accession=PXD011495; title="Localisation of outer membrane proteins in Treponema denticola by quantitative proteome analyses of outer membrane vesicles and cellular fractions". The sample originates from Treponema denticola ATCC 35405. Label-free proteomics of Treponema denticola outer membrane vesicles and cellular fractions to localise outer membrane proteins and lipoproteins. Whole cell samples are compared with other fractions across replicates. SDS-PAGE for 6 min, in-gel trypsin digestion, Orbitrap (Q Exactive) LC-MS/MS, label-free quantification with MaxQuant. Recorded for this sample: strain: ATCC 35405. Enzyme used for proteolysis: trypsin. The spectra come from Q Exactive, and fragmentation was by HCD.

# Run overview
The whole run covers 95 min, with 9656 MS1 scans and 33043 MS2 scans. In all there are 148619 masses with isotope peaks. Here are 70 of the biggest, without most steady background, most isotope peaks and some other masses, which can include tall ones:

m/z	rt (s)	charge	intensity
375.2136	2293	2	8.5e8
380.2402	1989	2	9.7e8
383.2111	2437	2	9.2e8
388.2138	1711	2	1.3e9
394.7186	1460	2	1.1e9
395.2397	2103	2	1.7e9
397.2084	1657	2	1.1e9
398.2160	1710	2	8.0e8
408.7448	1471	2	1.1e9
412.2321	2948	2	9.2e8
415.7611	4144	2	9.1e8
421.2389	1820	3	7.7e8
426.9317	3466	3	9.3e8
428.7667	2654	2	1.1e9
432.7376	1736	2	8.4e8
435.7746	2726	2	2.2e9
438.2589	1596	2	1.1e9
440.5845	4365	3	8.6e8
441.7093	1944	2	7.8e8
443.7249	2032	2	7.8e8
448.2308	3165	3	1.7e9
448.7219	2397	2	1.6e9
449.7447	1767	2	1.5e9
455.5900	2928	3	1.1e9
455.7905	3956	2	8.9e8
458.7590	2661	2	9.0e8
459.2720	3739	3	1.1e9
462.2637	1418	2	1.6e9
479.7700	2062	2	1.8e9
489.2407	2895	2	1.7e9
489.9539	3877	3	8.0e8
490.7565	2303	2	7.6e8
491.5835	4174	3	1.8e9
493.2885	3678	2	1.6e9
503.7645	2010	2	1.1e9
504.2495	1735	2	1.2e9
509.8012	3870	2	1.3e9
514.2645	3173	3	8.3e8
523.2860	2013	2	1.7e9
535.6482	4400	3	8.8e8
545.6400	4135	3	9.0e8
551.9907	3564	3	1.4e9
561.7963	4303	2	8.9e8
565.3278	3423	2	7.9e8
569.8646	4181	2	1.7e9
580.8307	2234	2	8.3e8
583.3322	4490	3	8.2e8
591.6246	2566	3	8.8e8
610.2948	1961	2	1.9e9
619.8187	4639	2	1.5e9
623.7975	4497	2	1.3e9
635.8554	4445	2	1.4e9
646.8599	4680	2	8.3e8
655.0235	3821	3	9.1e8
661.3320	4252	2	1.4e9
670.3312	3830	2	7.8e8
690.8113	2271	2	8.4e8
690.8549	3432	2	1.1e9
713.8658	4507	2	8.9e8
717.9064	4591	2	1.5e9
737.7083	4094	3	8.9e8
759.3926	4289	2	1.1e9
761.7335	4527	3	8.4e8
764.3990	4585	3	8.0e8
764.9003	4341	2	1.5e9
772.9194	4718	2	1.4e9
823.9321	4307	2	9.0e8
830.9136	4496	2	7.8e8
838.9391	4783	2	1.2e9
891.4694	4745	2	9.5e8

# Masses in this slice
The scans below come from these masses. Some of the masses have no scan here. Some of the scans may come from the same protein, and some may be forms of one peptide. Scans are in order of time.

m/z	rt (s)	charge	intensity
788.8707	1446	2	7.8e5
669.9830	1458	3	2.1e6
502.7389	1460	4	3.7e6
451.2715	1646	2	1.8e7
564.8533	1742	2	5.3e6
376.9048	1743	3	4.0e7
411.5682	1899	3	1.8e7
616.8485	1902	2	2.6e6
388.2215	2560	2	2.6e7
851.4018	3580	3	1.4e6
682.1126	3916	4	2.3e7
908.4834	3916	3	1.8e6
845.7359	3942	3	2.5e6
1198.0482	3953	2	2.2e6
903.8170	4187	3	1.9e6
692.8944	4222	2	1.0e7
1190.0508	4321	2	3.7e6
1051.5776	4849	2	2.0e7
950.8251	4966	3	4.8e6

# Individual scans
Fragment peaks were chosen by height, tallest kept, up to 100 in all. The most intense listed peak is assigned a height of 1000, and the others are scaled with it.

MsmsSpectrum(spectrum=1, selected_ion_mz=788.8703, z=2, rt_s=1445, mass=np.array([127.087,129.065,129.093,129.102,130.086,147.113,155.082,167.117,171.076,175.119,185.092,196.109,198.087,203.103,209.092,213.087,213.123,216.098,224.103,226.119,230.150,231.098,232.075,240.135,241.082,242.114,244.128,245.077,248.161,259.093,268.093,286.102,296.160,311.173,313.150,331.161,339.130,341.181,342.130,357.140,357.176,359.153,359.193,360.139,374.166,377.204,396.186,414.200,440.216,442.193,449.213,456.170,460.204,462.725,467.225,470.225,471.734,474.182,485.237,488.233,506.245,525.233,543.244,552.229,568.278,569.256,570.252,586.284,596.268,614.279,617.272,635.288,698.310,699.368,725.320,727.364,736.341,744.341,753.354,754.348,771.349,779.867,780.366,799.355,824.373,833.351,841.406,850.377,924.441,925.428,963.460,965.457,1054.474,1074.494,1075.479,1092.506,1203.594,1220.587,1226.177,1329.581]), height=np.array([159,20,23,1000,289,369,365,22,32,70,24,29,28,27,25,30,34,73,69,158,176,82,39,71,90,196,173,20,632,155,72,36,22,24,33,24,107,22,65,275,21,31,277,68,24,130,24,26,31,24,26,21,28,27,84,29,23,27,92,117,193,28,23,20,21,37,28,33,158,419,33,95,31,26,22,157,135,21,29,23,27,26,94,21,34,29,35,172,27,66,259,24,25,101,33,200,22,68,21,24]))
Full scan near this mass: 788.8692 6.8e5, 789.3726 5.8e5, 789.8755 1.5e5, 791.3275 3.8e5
Peak labels:
  147.113 y1
  248.161 y2
  377.204 y3
  506.245 y4
  635.288 y5
  736.341 y6
  850.377 y7
  963.460 y8
  1092.506 y9
  155.082 b2
  242.114 b3
  357.140 b4
  485.237 b5
  614.279 b6
  727.364 b7
  841.406 b8
  471.734 b9(2+)
  1329.581 b12
  129.102 y1-H2O
  130.086 y1-NH3
  230.150 y2-H2O
  359.193 y3-H2O
  488.233 y4-H2O
  617.272 y5-H2O
  833.351 y7-NH3
  1074.494 y9-H2O
  1075.479 y9-NH3
  224.103 b3-H2O
  339.130 b4-H2O
  467.225 b5-H2O
  596.268 b6-H2O
  824.373 b8-NH3
  924.441 b9-H2O
  925.428 b9-NH3
  462.725 b9-H2O(2+)
  1054.474 b10-NH3
  127.087 a2
  586.284 a6
  699.368 a7
  779.867 parent-H2O(2+)
  198.087 int(NT-H2O)
  203.103 int(TE-CO)
  213.087 int(TE-H2O)
  216.098 int(NT)
  231.098 int(TE)
  241.082 int(EE-H2O)
  244.128 int(DK)
  259.093 int(EE)
  313.150 int(SDK-H2O)
  331.161 int(SDK)
  342.130 int(TEE-H2O)
  357.176 int(ELN)
  360.139 int(TEE)
  460.204 int(SDKE)
  474.182 int(NTEE)
Suggested sequence: [+26.0157]-AGSDKELNTEEETK
Reliability: highly likely, 90%
Other candidates: -

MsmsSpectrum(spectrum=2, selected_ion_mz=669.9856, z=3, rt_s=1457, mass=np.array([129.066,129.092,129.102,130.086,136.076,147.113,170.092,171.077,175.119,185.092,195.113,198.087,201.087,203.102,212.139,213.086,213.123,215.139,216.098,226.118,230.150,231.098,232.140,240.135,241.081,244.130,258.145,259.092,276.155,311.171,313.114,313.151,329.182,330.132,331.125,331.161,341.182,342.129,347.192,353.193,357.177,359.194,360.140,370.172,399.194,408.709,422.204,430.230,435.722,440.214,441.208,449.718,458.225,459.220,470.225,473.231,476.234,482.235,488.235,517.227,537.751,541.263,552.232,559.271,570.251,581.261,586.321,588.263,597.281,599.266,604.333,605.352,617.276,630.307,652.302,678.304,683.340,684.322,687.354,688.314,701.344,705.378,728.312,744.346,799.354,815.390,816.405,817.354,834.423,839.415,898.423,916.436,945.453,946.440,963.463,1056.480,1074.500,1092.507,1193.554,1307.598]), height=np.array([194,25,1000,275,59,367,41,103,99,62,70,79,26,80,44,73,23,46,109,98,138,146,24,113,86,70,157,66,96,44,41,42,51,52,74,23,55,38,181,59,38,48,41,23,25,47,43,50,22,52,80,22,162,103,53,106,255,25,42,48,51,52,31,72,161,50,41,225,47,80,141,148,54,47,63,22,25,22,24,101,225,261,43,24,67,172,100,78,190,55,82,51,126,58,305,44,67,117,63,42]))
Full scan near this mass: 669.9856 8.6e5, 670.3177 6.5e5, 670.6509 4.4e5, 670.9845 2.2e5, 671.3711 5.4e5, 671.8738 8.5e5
Peak labels:
  147.113 y1
  276.155 y2
  347.192 y3
  476.234 y4
  604.333 y5
  705.378 y6
  353.193 y6(2+)
  834.423 y7
  963.463 y8
  482.235 y8(2+)
  1092.507 y9
  1193.554 y10
  597.281 y10(2+)
  1307.598 y11
  839.415 y14(2+)
  129.066 b2
  216.098 b3
  331.125 b4
  459.220 b5
  588.263 b6
  701.344 b7
  815.390 b8
  916.436 b9
  129.102 y1-H2O
  130.086 y1-NH3
  258.145 y2-H2O
  329.182 y3-H2O
  458.225 y4-H2O
  586.321 y5-H2O
  816.405 y7-H2O
  408.709 y7-H2O(2+)
  945.453 y8-H2O
  946.440 y8-NH3
  473.231 y8-H2O(2+)
  1074.500 y9-H2O
  537.751 y9-H2O(2+)
  198.087 b3-H2O
  313.114 b4-H2O
  441.208 b5-H2O
  570.251 b6-H2O
  683.340 b7-H2O
  684.322 b7-NH3
  399.194 b8-H2O(2+)
  898.423 b9-H2O
  449.718 b9-H2O(2+)
  201.087 int(EA)
  203.102 int(TE-CO)
  212.139 int(TK-H2O)
  213.086 int(TE-H2O)
  230.150 int(TK)
  231.098 int(TE)
  241.081 int(EE-H2O)
  244.130 int(DK)
  259.092 int(EE)
  313.151 int(SDK-H2O)
  330.132 int(EAE)
  331.161 int(SDK)
  341.182 int(ETK-H2O)
  342.129 int(TEE-H2O)
  357.177 int(ELN)
  359.194 int(ETK)
  360.140 int(TEE)
  430.230 int(TKEA)
  488.235 int(EETK)
Suggested sequence: AGSDKELNTEEETKEAEK
Reliability: almost certain, 99%
Other candidates: -

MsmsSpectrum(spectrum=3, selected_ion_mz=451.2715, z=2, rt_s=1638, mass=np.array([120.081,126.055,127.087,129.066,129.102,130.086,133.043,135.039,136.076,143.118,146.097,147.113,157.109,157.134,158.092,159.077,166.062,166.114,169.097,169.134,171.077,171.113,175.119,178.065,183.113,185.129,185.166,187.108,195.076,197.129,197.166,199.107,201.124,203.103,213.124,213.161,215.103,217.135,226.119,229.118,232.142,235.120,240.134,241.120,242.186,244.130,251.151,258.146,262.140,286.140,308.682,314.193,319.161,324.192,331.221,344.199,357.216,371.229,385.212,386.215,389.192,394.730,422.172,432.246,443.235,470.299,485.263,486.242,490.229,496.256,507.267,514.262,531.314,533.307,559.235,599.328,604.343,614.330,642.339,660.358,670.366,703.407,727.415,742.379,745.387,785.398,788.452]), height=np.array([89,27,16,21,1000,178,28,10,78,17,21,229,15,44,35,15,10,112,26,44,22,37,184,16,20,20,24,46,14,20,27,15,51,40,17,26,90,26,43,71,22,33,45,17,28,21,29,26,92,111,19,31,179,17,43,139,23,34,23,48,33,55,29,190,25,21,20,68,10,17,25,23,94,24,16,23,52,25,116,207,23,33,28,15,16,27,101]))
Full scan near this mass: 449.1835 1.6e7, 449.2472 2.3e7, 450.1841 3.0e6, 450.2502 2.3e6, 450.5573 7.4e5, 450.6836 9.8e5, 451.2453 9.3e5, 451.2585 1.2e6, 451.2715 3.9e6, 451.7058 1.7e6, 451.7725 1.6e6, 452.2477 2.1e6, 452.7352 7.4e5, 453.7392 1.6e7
Peak labels:
  147.113 y1
  262.140 y2
  319.161 y3
  432.246 y4
  531.314 y5
  660.358 y6
  788.452 y7
  394.730 y7(2+)
  242.186 b2
  371.229 b3
  470.299 b4
  129.102 y1-H2O
  130.086 y1-NH3
  244.130 y2-H2O
  386.215 y7-NH3(2+)
  286.140 int(LGD)
  357.216 int(KEV)
  385.212 int(VLGD)
Suggested sequence: IKEVLGDK
Reliability: almost certain, 99%
Other candidates: -

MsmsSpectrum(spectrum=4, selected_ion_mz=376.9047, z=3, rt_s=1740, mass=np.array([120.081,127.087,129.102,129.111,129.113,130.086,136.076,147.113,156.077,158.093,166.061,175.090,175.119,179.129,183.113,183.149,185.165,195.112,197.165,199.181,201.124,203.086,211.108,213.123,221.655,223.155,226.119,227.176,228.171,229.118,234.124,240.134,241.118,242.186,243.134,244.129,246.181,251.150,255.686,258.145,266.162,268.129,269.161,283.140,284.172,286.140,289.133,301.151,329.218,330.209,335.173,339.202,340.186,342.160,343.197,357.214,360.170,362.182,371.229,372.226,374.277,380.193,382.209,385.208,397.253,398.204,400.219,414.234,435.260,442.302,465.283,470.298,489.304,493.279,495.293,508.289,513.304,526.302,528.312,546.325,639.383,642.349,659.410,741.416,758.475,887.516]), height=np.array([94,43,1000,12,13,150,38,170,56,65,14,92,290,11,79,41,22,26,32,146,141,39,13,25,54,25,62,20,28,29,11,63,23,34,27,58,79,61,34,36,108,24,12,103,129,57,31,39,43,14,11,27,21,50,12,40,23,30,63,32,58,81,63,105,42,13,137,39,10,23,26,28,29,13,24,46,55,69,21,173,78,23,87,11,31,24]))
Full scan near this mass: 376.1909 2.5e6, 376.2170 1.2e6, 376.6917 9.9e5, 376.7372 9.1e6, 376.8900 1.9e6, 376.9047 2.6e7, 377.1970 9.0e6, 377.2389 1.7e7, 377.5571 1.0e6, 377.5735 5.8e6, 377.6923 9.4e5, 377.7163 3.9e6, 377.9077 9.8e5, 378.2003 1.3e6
Relative to scan 3, this peptide measures about 227.16 Da heavier. Recurring here: that scan's b2, b3, b4 and y1. Moved by the same mass: scan 3's y2 to 489.304 (y4 here), y3 to 546.325 (y5 here), y4 to 659.410 (y6 here), y5 to 758.475 (y7 here), y6 to 887.516 (y8 here).
Peak labels:
  147.113 y1
  246.181 y2
  374.277 y3
  489.304 y4
  546.325 y5
  659.410 y6
  330.209 y6(2+)
  758.475 y7
  887.516 y8
  242.186 b2
  371.229 b3
  470.298 b4
  129.102 y1-H2O
  130.086 y1-NH3
  228.171 y2-H2O
  179.129 y3-NH3(2+)
  528.312 y5-H2O
  435.260 y8-H2O(2+)
  442.302 a4
Suggested sequence: IKEVLGDKVK
Reliability: almost certain, 99%
Other candidates: -

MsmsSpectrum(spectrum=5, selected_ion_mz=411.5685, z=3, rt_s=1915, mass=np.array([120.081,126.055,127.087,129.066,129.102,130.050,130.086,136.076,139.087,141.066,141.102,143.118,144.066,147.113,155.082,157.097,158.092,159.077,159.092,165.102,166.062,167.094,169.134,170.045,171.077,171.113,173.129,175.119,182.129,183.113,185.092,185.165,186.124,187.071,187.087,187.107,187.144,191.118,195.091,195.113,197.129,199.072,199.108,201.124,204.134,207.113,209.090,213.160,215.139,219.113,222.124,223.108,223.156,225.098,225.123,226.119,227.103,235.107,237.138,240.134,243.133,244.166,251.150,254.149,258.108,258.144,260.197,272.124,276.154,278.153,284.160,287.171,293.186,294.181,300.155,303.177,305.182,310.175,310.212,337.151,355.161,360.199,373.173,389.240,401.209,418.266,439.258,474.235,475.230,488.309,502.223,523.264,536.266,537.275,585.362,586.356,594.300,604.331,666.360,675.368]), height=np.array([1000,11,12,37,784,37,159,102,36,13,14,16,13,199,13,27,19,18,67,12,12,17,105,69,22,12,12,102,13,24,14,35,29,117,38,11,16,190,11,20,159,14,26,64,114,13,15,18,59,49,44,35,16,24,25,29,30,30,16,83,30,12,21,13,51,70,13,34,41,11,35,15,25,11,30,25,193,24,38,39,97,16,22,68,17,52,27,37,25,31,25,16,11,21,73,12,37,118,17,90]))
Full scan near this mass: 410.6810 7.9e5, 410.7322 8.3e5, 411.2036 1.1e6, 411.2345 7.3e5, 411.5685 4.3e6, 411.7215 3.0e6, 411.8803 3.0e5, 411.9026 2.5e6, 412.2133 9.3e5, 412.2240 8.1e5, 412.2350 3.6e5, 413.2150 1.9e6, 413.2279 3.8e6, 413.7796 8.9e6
Peak labels:
  147.113 y1
  276.154 y2
  389.240 y3
  488.309 y4
  585.362 y5
  293.186 y5(2+)
  258.144 b2
  373.173 b3
  187.087 b3(2+)
  129.102 y1-H2O
  130.086 y1-NH3
  240.134 b2-H2O
  355.161 b3-H2O
  310.212 int(PVL)
  439.258 int(PVLE)
  120.081 Imm-F
Suggested sequence: EKDFKPVLEK
Reliability: almost certain, 99%
Other candidates: -

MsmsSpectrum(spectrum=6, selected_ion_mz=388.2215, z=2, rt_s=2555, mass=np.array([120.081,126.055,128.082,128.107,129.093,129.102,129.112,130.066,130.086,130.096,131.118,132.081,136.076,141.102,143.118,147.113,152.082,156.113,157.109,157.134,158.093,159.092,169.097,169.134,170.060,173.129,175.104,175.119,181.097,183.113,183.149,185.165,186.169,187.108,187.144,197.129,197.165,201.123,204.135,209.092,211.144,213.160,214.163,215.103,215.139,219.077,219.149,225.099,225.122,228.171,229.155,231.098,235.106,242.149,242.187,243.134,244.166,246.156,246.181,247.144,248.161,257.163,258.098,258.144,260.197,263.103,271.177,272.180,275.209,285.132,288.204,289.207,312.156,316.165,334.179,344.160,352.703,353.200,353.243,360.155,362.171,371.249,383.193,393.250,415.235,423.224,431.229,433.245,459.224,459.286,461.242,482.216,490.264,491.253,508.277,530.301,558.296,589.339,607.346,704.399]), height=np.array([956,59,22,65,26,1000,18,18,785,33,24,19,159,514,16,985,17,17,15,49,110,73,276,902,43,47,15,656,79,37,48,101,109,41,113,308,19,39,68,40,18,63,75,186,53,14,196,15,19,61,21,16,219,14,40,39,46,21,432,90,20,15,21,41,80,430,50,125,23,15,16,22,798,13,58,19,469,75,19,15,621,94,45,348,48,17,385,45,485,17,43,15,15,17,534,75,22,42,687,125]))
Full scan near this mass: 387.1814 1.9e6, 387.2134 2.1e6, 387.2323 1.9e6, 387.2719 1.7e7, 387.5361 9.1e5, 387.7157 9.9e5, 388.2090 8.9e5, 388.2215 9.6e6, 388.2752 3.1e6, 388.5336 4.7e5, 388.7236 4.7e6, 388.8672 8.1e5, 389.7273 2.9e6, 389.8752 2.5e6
Peak labels:
  147.113 y1
  246.181 y2
  393.250 y3
  508.277 y4
  607.346 y5
  704.399 y6
  352.703 y6(2+)
  169.097 b2
  383.193 b4
  129.102 y1-H2O
  130.086 y1-NH3
  228.171 y2-H2O
  229.155 y2-NH3
  490.264 y4-H2O
  491.253 y4-NH3
  589.339 y5-H2O
  141.102 a2
  169.134 int(PV-CO)
  187.108 int(VD-CO)
  197.129 int(PV)
  215.103 int(VD)
  219.149 int(FV-CO)
  235.106 int(DF-CO)
  247.144 int(FV)
  263.103 int(DF)
  312.156 int(PVD)
  362.171 int(VDF)
  459.224 int(PVDF)
  461.242 int(VDFV)
  558.296 int(PVDFV)
  120.081 Imm-F
Suggested sequence: APVDFVK
Reliability: almost certain, 99%
Other candidates: -

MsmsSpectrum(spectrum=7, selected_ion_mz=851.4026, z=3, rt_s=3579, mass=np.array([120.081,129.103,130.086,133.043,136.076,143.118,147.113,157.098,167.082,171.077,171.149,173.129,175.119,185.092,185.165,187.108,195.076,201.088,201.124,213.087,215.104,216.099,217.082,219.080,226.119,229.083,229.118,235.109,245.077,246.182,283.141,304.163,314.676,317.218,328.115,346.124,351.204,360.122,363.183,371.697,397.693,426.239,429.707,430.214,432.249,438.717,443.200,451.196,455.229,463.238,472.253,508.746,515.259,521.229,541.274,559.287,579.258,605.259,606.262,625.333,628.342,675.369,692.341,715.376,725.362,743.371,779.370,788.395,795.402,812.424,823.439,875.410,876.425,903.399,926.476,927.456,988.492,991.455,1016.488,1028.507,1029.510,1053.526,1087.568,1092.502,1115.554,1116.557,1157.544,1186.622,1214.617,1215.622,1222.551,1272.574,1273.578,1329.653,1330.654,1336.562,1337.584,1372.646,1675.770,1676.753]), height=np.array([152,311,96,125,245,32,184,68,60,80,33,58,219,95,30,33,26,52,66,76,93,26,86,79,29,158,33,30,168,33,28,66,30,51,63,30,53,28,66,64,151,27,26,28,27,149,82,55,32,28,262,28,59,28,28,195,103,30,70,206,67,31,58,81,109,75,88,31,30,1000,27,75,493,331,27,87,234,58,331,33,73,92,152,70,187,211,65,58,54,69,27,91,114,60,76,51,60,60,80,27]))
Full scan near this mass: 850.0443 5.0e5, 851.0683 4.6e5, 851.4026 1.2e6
Peak labels:
  175.119 y1
  304.163 y2
  451.196 y3
  579.258 y4
  692.341 y5
  779.370 y6
  876.425 y7
  438.717 y7(2+)
  991.455 y8
  1092.502 y9
  1336.562 y11
  472.253 b4
  559.287 b5
  743.371 b7
  903.399 b8
  1016.488 b9
  508.746 b9(2+)
  1115.554 b10
  1214.617 b11
  1329.653 b12
  515.259 y4-CH4SO
  628.342 y5-CH4SO
  812.424 y7-CH4SO
  429.707 y7-H2O(2+)
  927.456 y8-CH4SO
  1028.507 y9-CH4SO
  1157.544 y10-CH4SO
  1272.574 y11-CH4SO
  455.229 b4-NH3
  541.274 b5-H2O
  725.362 b7-H2O
  363.183 b7-H2O(2+)
  443.200 b8-H2O(2+)
  715.376 a7
  875.410 a8
  988.492 a9
  1186.622 a11
  328.115 int(DET-H2O)
  346.124 int(DET)
  426.239 int(PSLQ)
  133.043 Imm-C(cam)
  1029.510 y9-CH4SO M+1
  1116.557 b10 M+1
  1215.622 b11 M+1
  1273.578 y11-CH4SO M+1
  1330.654 b12 M+1
Suggested sequence: RLSDSPSC[+57.0215]IVVDETDPSLQM[+15.9949]ER via the M+2 peak
Reliability: almost certain, 99%
Other candidates: -

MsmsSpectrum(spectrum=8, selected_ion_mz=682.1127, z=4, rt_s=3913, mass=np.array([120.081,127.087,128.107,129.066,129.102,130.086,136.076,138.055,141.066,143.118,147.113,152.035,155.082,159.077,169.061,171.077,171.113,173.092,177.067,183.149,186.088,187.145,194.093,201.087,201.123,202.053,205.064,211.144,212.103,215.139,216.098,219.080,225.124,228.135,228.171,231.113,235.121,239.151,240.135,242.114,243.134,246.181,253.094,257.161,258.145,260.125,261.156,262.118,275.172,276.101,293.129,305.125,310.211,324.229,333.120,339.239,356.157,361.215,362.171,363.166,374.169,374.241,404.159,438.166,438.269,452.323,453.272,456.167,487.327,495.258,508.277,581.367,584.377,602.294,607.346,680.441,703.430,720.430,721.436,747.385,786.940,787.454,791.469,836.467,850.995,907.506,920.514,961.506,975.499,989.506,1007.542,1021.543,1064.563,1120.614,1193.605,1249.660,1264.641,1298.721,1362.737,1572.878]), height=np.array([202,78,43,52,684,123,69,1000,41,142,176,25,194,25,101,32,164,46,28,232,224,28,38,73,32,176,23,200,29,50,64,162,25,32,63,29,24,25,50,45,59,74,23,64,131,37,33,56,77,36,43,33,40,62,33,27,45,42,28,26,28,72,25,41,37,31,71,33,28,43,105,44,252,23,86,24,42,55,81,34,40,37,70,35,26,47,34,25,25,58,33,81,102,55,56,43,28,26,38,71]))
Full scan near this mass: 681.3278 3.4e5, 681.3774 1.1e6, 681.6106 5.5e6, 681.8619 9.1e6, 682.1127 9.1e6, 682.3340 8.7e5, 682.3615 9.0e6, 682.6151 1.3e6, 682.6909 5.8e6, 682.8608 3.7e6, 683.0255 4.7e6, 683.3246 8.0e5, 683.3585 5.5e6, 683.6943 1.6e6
Peak labels:
  147.113 y1
  275.172 y2
  374.241 y3
  487.327 y4
  584.377 y5
  721.436 y6
  836.467 y7
  907.506 y8
  1021.543 y9
  1120.614 y10
  1249.660 y11
  1362.737 y12
  1572.878 y14
  786.940 y14(2+)
  850.995 y15(2+)
  219.080 b2
  276.101 b3
  404.159 b4
  129.102 y1-H2O
  130.086 y1-NH3
  257.161 y2-H2O
  258.145 y2-NH3
  155.082 b2-CH4SO
  212.103 b3-CH4SO
  242.114 int(TSA-H2O)
  260.125 int(TSA)
  310.211 int(PLV)
  324.229 int(PIL)
  333.120 int(M[+15.9949]GQ)
  339.239 int(KPI)
  363.166 int(FNT)
  374.169 int(NTSA)
  438.269 int(PLVQ)
  452.323 int(KPIL)
  453.272 int(PILE)
  120.081 Imm-F
Suggested sequence: AM[+15.9949]GQFNTSAVKPILEVNADHPLVQK via the M+2 peak
Reliability: almost certain, 98%
Other candidates: -

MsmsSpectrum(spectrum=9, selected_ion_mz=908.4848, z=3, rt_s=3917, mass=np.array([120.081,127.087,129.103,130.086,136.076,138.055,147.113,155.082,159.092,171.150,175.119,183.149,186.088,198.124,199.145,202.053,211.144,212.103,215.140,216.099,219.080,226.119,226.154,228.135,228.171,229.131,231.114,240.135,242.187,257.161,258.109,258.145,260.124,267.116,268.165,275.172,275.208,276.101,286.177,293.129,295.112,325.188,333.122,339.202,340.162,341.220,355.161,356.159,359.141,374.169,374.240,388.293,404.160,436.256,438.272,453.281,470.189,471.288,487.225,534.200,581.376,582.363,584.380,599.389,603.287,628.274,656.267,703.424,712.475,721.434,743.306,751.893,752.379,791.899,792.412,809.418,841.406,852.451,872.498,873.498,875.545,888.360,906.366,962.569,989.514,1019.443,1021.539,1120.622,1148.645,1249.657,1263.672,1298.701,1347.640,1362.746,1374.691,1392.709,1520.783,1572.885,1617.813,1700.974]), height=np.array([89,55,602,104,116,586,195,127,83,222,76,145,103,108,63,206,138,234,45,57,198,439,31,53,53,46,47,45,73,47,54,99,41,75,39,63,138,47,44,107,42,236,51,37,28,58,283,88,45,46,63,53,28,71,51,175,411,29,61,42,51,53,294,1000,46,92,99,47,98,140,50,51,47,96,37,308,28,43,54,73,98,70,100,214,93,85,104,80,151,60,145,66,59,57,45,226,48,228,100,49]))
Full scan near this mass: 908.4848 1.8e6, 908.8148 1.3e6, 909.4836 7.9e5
Peak labels:
  147.113 y1
  275.172 y2
  374.240 y3
  584.380 y5
  721.434 y6
  1021.539 y9
  1120.622 y10
  1249.657 y11
  1362.746 y12
  1572.885 y14
  1700.974 y15
  219.080 b2
  276.101 b3
  404.160 b4
  129.103 y1-H2O
  130.086 y1-NH3
  257.161 y2-H2O
  258.145 y2-NH3
  155.082 b2-CH4SO
  212.103 b3-CH4SO
  340.162 b4-CH4SO
  534.200 b5-NH3
  906.366 b9-H2O
  120.081 Imm-F
Suggested sequence: AM[+15.9949]GQFNTSAVKPILEVNADHPLVQK
Reliability: highly likely, 90%
Other candidates: -

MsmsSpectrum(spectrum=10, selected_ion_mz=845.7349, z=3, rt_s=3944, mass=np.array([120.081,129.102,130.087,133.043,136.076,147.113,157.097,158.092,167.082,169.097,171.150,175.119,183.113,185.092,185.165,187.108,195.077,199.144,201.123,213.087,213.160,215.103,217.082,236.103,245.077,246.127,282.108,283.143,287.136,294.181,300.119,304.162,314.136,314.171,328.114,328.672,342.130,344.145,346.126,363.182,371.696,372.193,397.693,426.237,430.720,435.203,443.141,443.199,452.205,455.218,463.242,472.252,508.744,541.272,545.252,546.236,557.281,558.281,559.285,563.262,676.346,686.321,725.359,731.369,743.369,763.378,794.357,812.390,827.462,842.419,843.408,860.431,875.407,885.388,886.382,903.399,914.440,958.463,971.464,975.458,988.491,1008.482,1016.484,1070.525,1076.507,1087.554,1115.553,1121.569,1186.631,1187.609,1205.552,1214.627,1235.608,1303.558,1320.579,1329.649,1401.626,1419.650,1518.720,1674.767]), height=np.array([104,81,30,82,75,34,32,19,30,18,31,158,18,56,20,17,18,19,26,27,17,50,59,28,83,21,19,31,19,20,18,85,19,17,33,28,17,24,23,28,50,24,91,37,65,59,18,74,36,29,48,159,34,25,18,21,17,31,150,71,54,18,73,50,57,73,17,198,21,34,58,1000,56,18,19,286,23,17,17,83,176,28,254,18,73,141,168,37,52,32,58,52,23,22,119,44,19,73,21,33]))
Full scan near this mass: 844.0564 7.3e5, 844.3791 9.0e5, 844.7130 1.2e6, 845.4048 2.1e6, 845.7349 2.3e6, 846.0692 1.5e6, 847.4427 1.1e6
Peak labels:
  175.119 y1
  304.162 y2
  435.203 y3
  563.262 y4
  676.346 y5
  763.378 y6
  860.431 y7
  430.720 y7(2+)
  975.458 y8
  1076.507 y9
  1205.552 y10
  1320.579 y11
  1419.650 y12
  1518.720 y13
  472.252 b4
  559.285 b5
  328.672 b6(2+)
  743.369 b7
  372.193 b7(2+)
  903.399 b8
  452.205 b8(2+)
  1016.484 b9
  508.744 b9(2+)
  1115.553 b10
  558.281 b10(2+)
  1214.627 b11
  1329.649 b12
  1674.767 b15
  158.092 y1-NH3
  287.136 y2-NH3
  545.252 y4-H2O
  546.236 y4-NH3
  842.419 y7-H2O
  843.408 y7-NH3
  1303.558 y11-NH3
  1401.626 y12-H2O
  541.272 b5-H2O
  725.359 b7-H2O
  363.182 b7-H2O(2+)
  885.388 b8-H2O
  886.382 b8-NH3
  443.199 b8-H2O(2+)
  875.407 a8
  988.491 a9
  1087.554 a10
  1186.631 a11
  157.097 int(SP-CO)
  167.082 int(SP-H2O)
  171.150 int(VV-CO)
  183.113 int(LS-H2O)
  185.092 int(SP)
  185.165 int(IV-CO)
  187.108 int(VD-CO)
  199.144 int(VV)
  201.123 int(LS)
  213.087 int(DP)
  213.160 int(IV)
  215.103 int(VD)
  217.082 int(TD)
  245.077 int(DE)
  282.108 int(DSP-H2O)
  300.119 int(DSP)
  314.136 int(TDP)
  314.171 int(VVD)
  328.114 int(DET-H2O)
  344.145 int(VDE)
  346.126 int(DET)
  426.237 int(PSLQ)
  686.321 int(PSLQME)
  133.043 Imm-C(cam)
Suggested sequence: RLSDSPSC[+57.0215]IVVDETDPSLQMER via the M+1 peak
Reliability: almost certain, 99%
Other candidates: -

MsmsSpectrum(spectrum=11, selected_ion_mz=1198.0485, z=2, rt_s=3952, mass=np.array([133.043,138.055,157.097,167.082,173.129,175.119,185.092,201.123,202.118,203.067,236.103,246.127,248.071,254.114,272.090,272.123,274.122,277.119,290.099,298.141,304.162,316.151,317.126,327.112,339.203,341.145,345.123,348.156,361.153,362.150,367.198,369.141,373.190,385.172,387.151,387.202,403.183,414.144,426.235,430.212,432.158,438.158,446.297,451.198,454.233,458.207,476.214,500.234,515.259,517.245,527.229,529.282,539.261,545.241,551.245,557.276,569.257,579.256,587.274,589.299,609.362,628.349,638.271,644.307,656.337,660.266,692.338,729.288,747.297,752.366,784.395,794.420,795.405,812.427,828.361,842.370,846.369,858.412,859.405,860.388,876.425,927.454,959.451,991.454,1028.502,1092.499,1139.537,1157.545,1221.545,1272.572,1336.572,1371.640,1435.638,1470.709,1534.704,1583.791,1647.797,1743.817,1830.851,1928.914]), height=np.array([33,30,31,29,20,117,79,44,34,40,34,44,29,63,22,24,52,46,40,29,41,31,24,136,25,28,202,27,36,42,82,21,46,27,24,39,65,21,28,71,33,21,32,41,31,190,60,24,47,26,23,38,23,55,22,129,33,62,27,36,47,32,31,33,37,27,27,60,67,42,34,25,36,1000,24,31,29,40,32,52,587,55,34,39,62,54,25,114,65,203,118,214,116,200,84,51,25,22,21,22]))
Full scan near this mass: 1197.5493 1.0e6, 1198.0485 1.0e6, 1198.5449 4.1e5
Peak labels:
  175.119 y1
  304.162 y2
  451.198 y3
  579.256 y4
  692.338 y5
  876.425 y7
  991.454 y8
  1092.499 y9
  1221.545 y10
  1336.572 y11
  1435.638 y12
  1534.704 y13
  1647.797 y14
  201.123 b2
  316.151 b3
  403.183 b4
  500.234 b5
  587.274 b6
  747.297 b7
  860.388 b8
  959.451 b9
  387.202 y3-CH4SO
  515.259 y4-CH4SO
  812.427 y7-CH4SO
  858.412 y7-H2O
  859.405 y7-NH3
  927.454 y8-CH4SO
  1028.502 y9-CH4SO
  1157.545 y10-CH4SO
  1272.572 y11-CH4SO
  1371.640 y12-CH4SO
  1470.709 y13-CH4SO
  1583.791 y14-CH4SO
  1743.817 y15-CH4SO
  1830.851 y16-CH4SO
  298.141 b3-H2O
  385.172 b4-H2O
  569.257 b6-H2O
  729.288 b7-H2O
  842.370 b8-H2O
  173.129 a2
  254.114 int(SPS-H2O)
  272.090 int(SDS-H2O)
  272.123 int(SPS)
  290.099 int(SDS)
  327.112 int(PSC[+57.0215]-H2O)
  345.123 int(PSC[+57.0215])
  361.153 int(SC[+57.0215]I)
  373.190 int(C[+57.0215]IV)
  387.151 int(SDSP)
  426.235 int(PSLQ)
  432.158 int(SPSC[+57.0215])
  458.207 int(PSC[+57.0215]I)
  557.276 int(PSC[+57.0215]IV)
  133.043 Imm-C(cam)
Suggested sequence: LSDSPSC[+57.0215]IVVDETDPSLQM[+15.9949]ER via the M+1 peak
Reliability: almost certain, 99%
Other candidates: -

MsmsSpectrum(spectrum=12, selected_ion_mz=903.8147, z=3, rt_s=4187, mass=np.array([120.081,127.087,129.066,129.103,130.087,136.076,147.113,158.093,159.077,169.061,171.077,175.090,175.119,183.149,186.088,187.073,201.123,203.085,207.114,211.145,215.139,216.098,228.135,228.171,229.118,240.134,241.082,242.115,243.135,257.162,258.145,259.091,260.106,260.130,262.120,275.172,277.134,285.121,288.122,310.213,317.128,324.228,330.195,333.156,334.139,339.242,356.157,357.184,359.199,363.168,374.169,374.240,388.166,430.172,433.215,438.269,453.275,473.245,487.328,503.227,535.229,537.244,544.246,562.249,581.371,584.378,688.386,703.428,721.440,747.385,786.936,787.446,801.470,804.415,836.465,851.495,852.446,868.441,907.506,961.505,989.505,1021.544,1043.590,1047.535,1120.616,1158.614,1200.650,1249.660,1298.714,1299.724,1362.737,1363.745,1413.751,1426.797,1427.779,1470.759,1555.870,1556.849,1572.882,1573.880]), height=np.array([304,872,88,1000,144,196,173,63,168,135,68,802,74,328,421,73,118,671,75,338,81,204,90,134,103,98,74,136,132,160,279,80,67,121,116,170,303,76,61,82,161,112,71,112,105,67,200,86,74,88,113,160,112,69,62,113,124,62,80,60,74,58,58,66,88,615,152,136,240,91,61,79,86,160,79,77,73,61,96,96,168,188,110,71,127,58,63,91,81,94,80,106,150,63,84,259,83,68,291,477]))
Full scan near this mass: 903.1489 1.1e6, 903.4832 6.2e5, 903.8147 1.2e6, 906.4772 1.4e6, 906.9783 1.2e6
Peak labels:
  147.113 y1
  275.172 y2
  374.240 y3
  487.328 y4
  584.378 y5
  721.440 y6
  836.465 y7
  907.506 y8
  1021.544 y9
  1120.616 y10
  1249.660 y11
  1362.737 y12
  1572.882 y14
  786.936 y14(2+)
  203.085 b2
  260.106 b3
  388.166 b4
  535.229 b5
  129.103 y1-H2O
  130.087 y1-NH3
  257.162 y2-H2O
  258.145 y2-NH3
  1555.870 y14-NH3
  175.090 a2
  310.213 int(PLV)
  317.128 int(MGQ)
  324.228 int(PIL)
  333.156 int(GQF)
  339.242 int(KPI)
  363.168 int(FNT)
  374.169 int(NTSA)
  438.269 int(PLVQ)
  453.275 int(PILE)
  120.081 Imm-F
  1363.745 y12 M+1
  1573.880 y14 M+1
Suggested sequence: AMGQFNTSAVKPILEVNADHPLVQK via the M+2 peak
Reliability: highly likely, 95%
Other candidates: -

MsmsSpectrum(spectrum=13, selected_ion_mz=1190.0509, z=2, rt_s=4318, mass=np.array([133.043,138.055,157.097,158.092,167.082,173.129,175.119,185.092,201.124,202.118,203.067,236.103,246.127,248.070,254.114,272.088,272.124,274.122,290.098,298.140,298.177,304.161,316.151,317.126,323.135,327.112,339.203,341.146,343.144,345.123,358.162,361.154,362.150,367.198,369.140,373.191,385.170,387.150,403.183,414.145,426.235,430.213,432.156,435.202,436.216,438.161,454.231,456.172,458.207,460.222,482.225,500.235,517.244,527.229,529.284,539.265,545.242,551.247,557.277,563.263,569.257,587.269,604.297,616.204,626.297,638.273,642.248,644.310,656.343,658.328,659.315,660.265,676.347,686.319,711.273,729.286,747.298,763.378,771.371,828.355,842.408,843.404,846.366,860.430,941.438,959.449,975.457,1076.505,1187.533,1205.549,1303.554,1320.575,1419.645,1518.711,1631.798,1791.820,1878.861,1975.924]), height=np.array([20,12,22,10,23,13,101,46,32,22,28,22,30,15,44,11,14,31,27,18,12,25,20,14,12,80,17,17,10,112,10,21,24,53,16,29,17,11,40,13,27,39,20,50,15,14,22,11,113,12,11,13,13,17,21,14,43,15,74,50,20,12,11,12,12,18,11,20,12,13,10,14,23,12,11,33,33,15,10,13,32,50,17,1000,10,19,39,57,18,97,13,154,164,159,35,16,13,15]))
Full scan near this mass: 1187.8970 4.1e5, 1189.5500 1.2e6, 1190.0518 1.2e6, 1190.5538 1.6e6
Peak labels:
  175.119 y1
  304.161 y2
  435.202 y3
  563.263 y4
  676.347 y5
  763.378 y6
  860.430 y7
  975.457 y8
  1076.505 y9
  1205.549 y10
  1320.575 y11
  1419.645 y12
  1518.711 y13
  1631.798 y14
  1791.820 y15
  1878.861 y16
  1975.924 y17
  201.124 b2
  316.151 b3
  403.183 b4
  500.235 b5
  587.269 b6
  747.298 b7
  959.449 b9
  158.092 y1-NH3
  658.328 y5-H2O
  659.315 y5-NH3
  843.404 y7-NH3
  1187.533 y10-H2O
  1303.554 y11-NH3
  298.140 b3-H2O
  385.170 b4-H2O
  482.225 b5-H2O
  569.257 b6-H2O
  729.286 b7-H2O
  941.438 b9-H2O
  173.129 a2
  157.097 int(SP-CO)
  167.082 int(SP-H2O)
  185.092 int(SP)
  203.067 int(SD)
  246.127 int(C[+57.0215]I-CO)
  248.070 int(SC[+57.0215])
  254.114 int(SPS-H2O)
  272.088 int(SDS-H2O)
  272.124 int(SPS)
  274.122 int(C[+57.0215]I)
  290.098 int(SDS)
  298.177 int(PSL)
  327.112 int(PSC[+57.0215]-H2O)
  343.144 int(SC[+57.0215]I-H2O)
  345.123 int(PSC[+57.0215])
  361.154 int(SC[+57.0215]I)
  373.191 int(C[+57.0215]IV)
  387.150 int(SDSP)
  426.235 int(PSLQ)
  432.156 int(SPSC[+57.0215])
  458.207 int(PSC[+57.0215]I)
  460.222 int(SC[+57.0215]IV)
  557.277 int(PSC[+57.0215]IV)
  656.343 int(PSC[+57.0215]IVV)
  686.319 int(PSLQME)
  133.043 Imm-C(cam)
Suggested sequence: LSDSPSC[+57.0215]IVVDETDPSLQMER via the M+1 peak
Reliability: almost certain, 99%
Other candidates: -

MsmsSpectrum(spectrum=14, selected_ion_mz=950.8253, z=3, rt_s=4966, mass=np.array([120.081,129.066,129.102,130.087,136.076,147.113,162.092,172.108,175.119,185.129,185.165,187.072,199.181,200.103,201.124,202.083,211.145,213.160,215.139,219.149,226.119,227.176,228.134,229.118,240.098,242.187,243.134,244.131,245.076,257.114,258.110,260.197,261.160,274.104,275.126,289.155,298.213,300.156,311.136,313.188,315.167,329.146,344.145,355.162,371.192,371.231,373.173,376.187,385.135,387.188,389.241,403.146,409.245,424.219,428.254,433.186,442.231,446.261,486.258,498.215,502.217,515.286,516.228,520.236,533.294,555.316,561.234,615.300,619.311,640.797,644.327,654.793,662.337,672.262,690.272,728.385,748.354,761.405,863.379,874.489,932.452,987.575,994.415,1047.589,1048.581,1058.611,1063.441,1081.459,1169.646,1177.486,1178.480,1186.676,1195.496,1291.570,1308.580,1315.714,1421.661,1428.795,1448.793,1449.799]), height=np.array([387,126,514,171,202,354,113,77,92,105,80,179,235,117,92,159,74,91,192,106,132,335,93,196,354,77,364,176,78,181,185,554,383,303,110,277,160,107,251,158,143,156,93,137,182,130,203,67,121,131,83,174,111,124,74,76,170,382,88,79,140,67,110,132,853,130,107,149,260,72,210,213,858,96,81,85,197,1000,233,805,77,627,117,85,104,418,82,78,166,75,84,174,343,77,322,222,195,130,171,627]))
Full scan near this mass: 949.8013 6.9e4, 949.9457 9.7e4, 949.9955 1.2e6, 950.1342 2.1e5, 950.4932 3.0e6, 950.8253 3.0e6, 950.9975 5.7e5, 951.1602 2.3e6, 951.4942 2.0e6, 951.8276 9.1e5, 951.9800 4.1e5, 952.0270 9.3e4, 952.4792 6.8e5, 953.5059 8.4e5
Peak labels:
  147.113 y1
  260.197 y2
  389.241 y3
  446.261 y4
  533.294 y5
  662.337 y6
  761.405 y7
  874.489 y8
  987.575 y9
  1058.611 y10
  1186.676 y11
  1315.714 y12
  1428.795 y13
  244.131 b2
  373.173 b3
  520.236 b4
  619.311 b5
  748.354 b6
  863.379 b7
  994.415 b8
  1081.459 b9
  1195.496 b10
  1308.580 b11
  654.793 b11(2+)
  1421.661 b12
  129.102 y1-H2O
  130.087 y1-NH3
  242.187 y2-H2O
  371.231 y3-H2O
  428.254 y4-H2O
  515.286 y5-H2O
  644.327 y6-H2O
  1169.646 y11-NH3
  226.119 b2-H2O
  355.162 b3-H2O
  1063.441 b9-H2O
  1177.486 b10-H2O
  1178.480 b10-NH3
  172.108 int(QA-CO)
  185.129 int(AL)
  185.165 int(LV-CO)
  187.072 int(GE)
  199.181 int(LL-CO)
  200.103 int(QA)
  201.124 int(VE-CO)
  202.083 int(SN)
  213.160 int(LV)
  215.139 int(LE-CO)
  227.176 int(LL)
  228.134 int(NL)
  229.118 int(VE)
  240.098 int(EQ-H2O)
  243.134 int(LE)
  245.076 int(ED)
  258.110 int(EQ)
  274.104 int(ESG)
  298.213 int(ALL)
  300.156 int(GEL)
  311.136 int(EQA-H2O)
  313.188 int(QAL)
  315.167 int(SNL)
  329.146 int(EQA)
  344.145 int(VED)
  371.192 int(LEQ)
  376.187 int(EFV)
  387.188 int(SGEL)
  403.146 int(ESGE)
  442.231 int(LEQA)
  120.081 Imm-F
Suggested sequence: DKEFVEDMSNLLLEQALLVESGELK via the M+1 peak
Reliability: almost certain, 99%
Other candidates: -

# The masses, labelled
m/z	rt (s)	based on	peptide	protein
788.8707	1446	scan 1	[+26.0157]-AGSDKELNTEEETK	htpG
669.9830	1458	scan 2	AGSDKELNTEEETKEAEK	htpG
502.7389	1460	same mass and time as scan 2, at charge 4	AGSDKELNTEEETKEAEK	htpG
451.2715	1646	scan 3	IKEVLGDK	htpG
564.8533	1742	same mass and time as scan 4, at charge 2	IKEVLGDKVK	htpG
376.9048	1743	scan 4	IKEVLGDKVK	htpG
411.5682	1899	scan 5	EKDFKPVLEK	htpG
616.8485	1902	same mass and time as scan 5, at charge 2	EKDFKPVLEK	htpG
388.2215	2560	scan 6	APVDFVK	htpG
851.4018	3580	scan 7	RLSDSPSC[+57.0215]IVVDETDPSLQM[+15.9949]ER via the M+2 peak	htpG
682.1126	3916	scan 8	AM[+15.9949]GQFNTSAVKPILEVNADHPLVQK via the M+2 peak	htpG
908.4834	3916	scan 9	AM[+15.9949]GQFNTSAVKPILEVNADHPLVQK	htpG
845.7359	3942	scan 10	RLSDSPSC[+57.0215]IVVDETDPSLQMER via the M+1 peak	htpG
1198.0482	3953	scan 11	LSDSPSC[+57.0215]IVVDETDPSLQM[+15.9949]ER via the M+1 peak	htpG
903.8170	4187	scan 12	AMGQFNTSAVKPILEVNADHPLVQK via the M+2 peak	htpG
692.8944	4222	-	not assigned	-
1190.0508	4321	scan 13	LSDSPSC[+57.0215]IVVDETDPSLQMER via the M+1 peak	htpG
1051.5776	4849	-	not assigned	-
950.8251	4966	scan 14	DKEFVEDMSNLLLEQALLVESGELK via the M+1 peak	htpG

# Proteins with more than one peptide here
- Scans 1, 2, 3, 4, 5, 6, 7, 8, 9, 10, 11, 12, 13 and 14: 10 peptides of Chaperone protein HtpG (htpG, P61188). These scans cover residues 499-516, 518-537, 544-565, 569-593 and 599-630 of its 640 residues.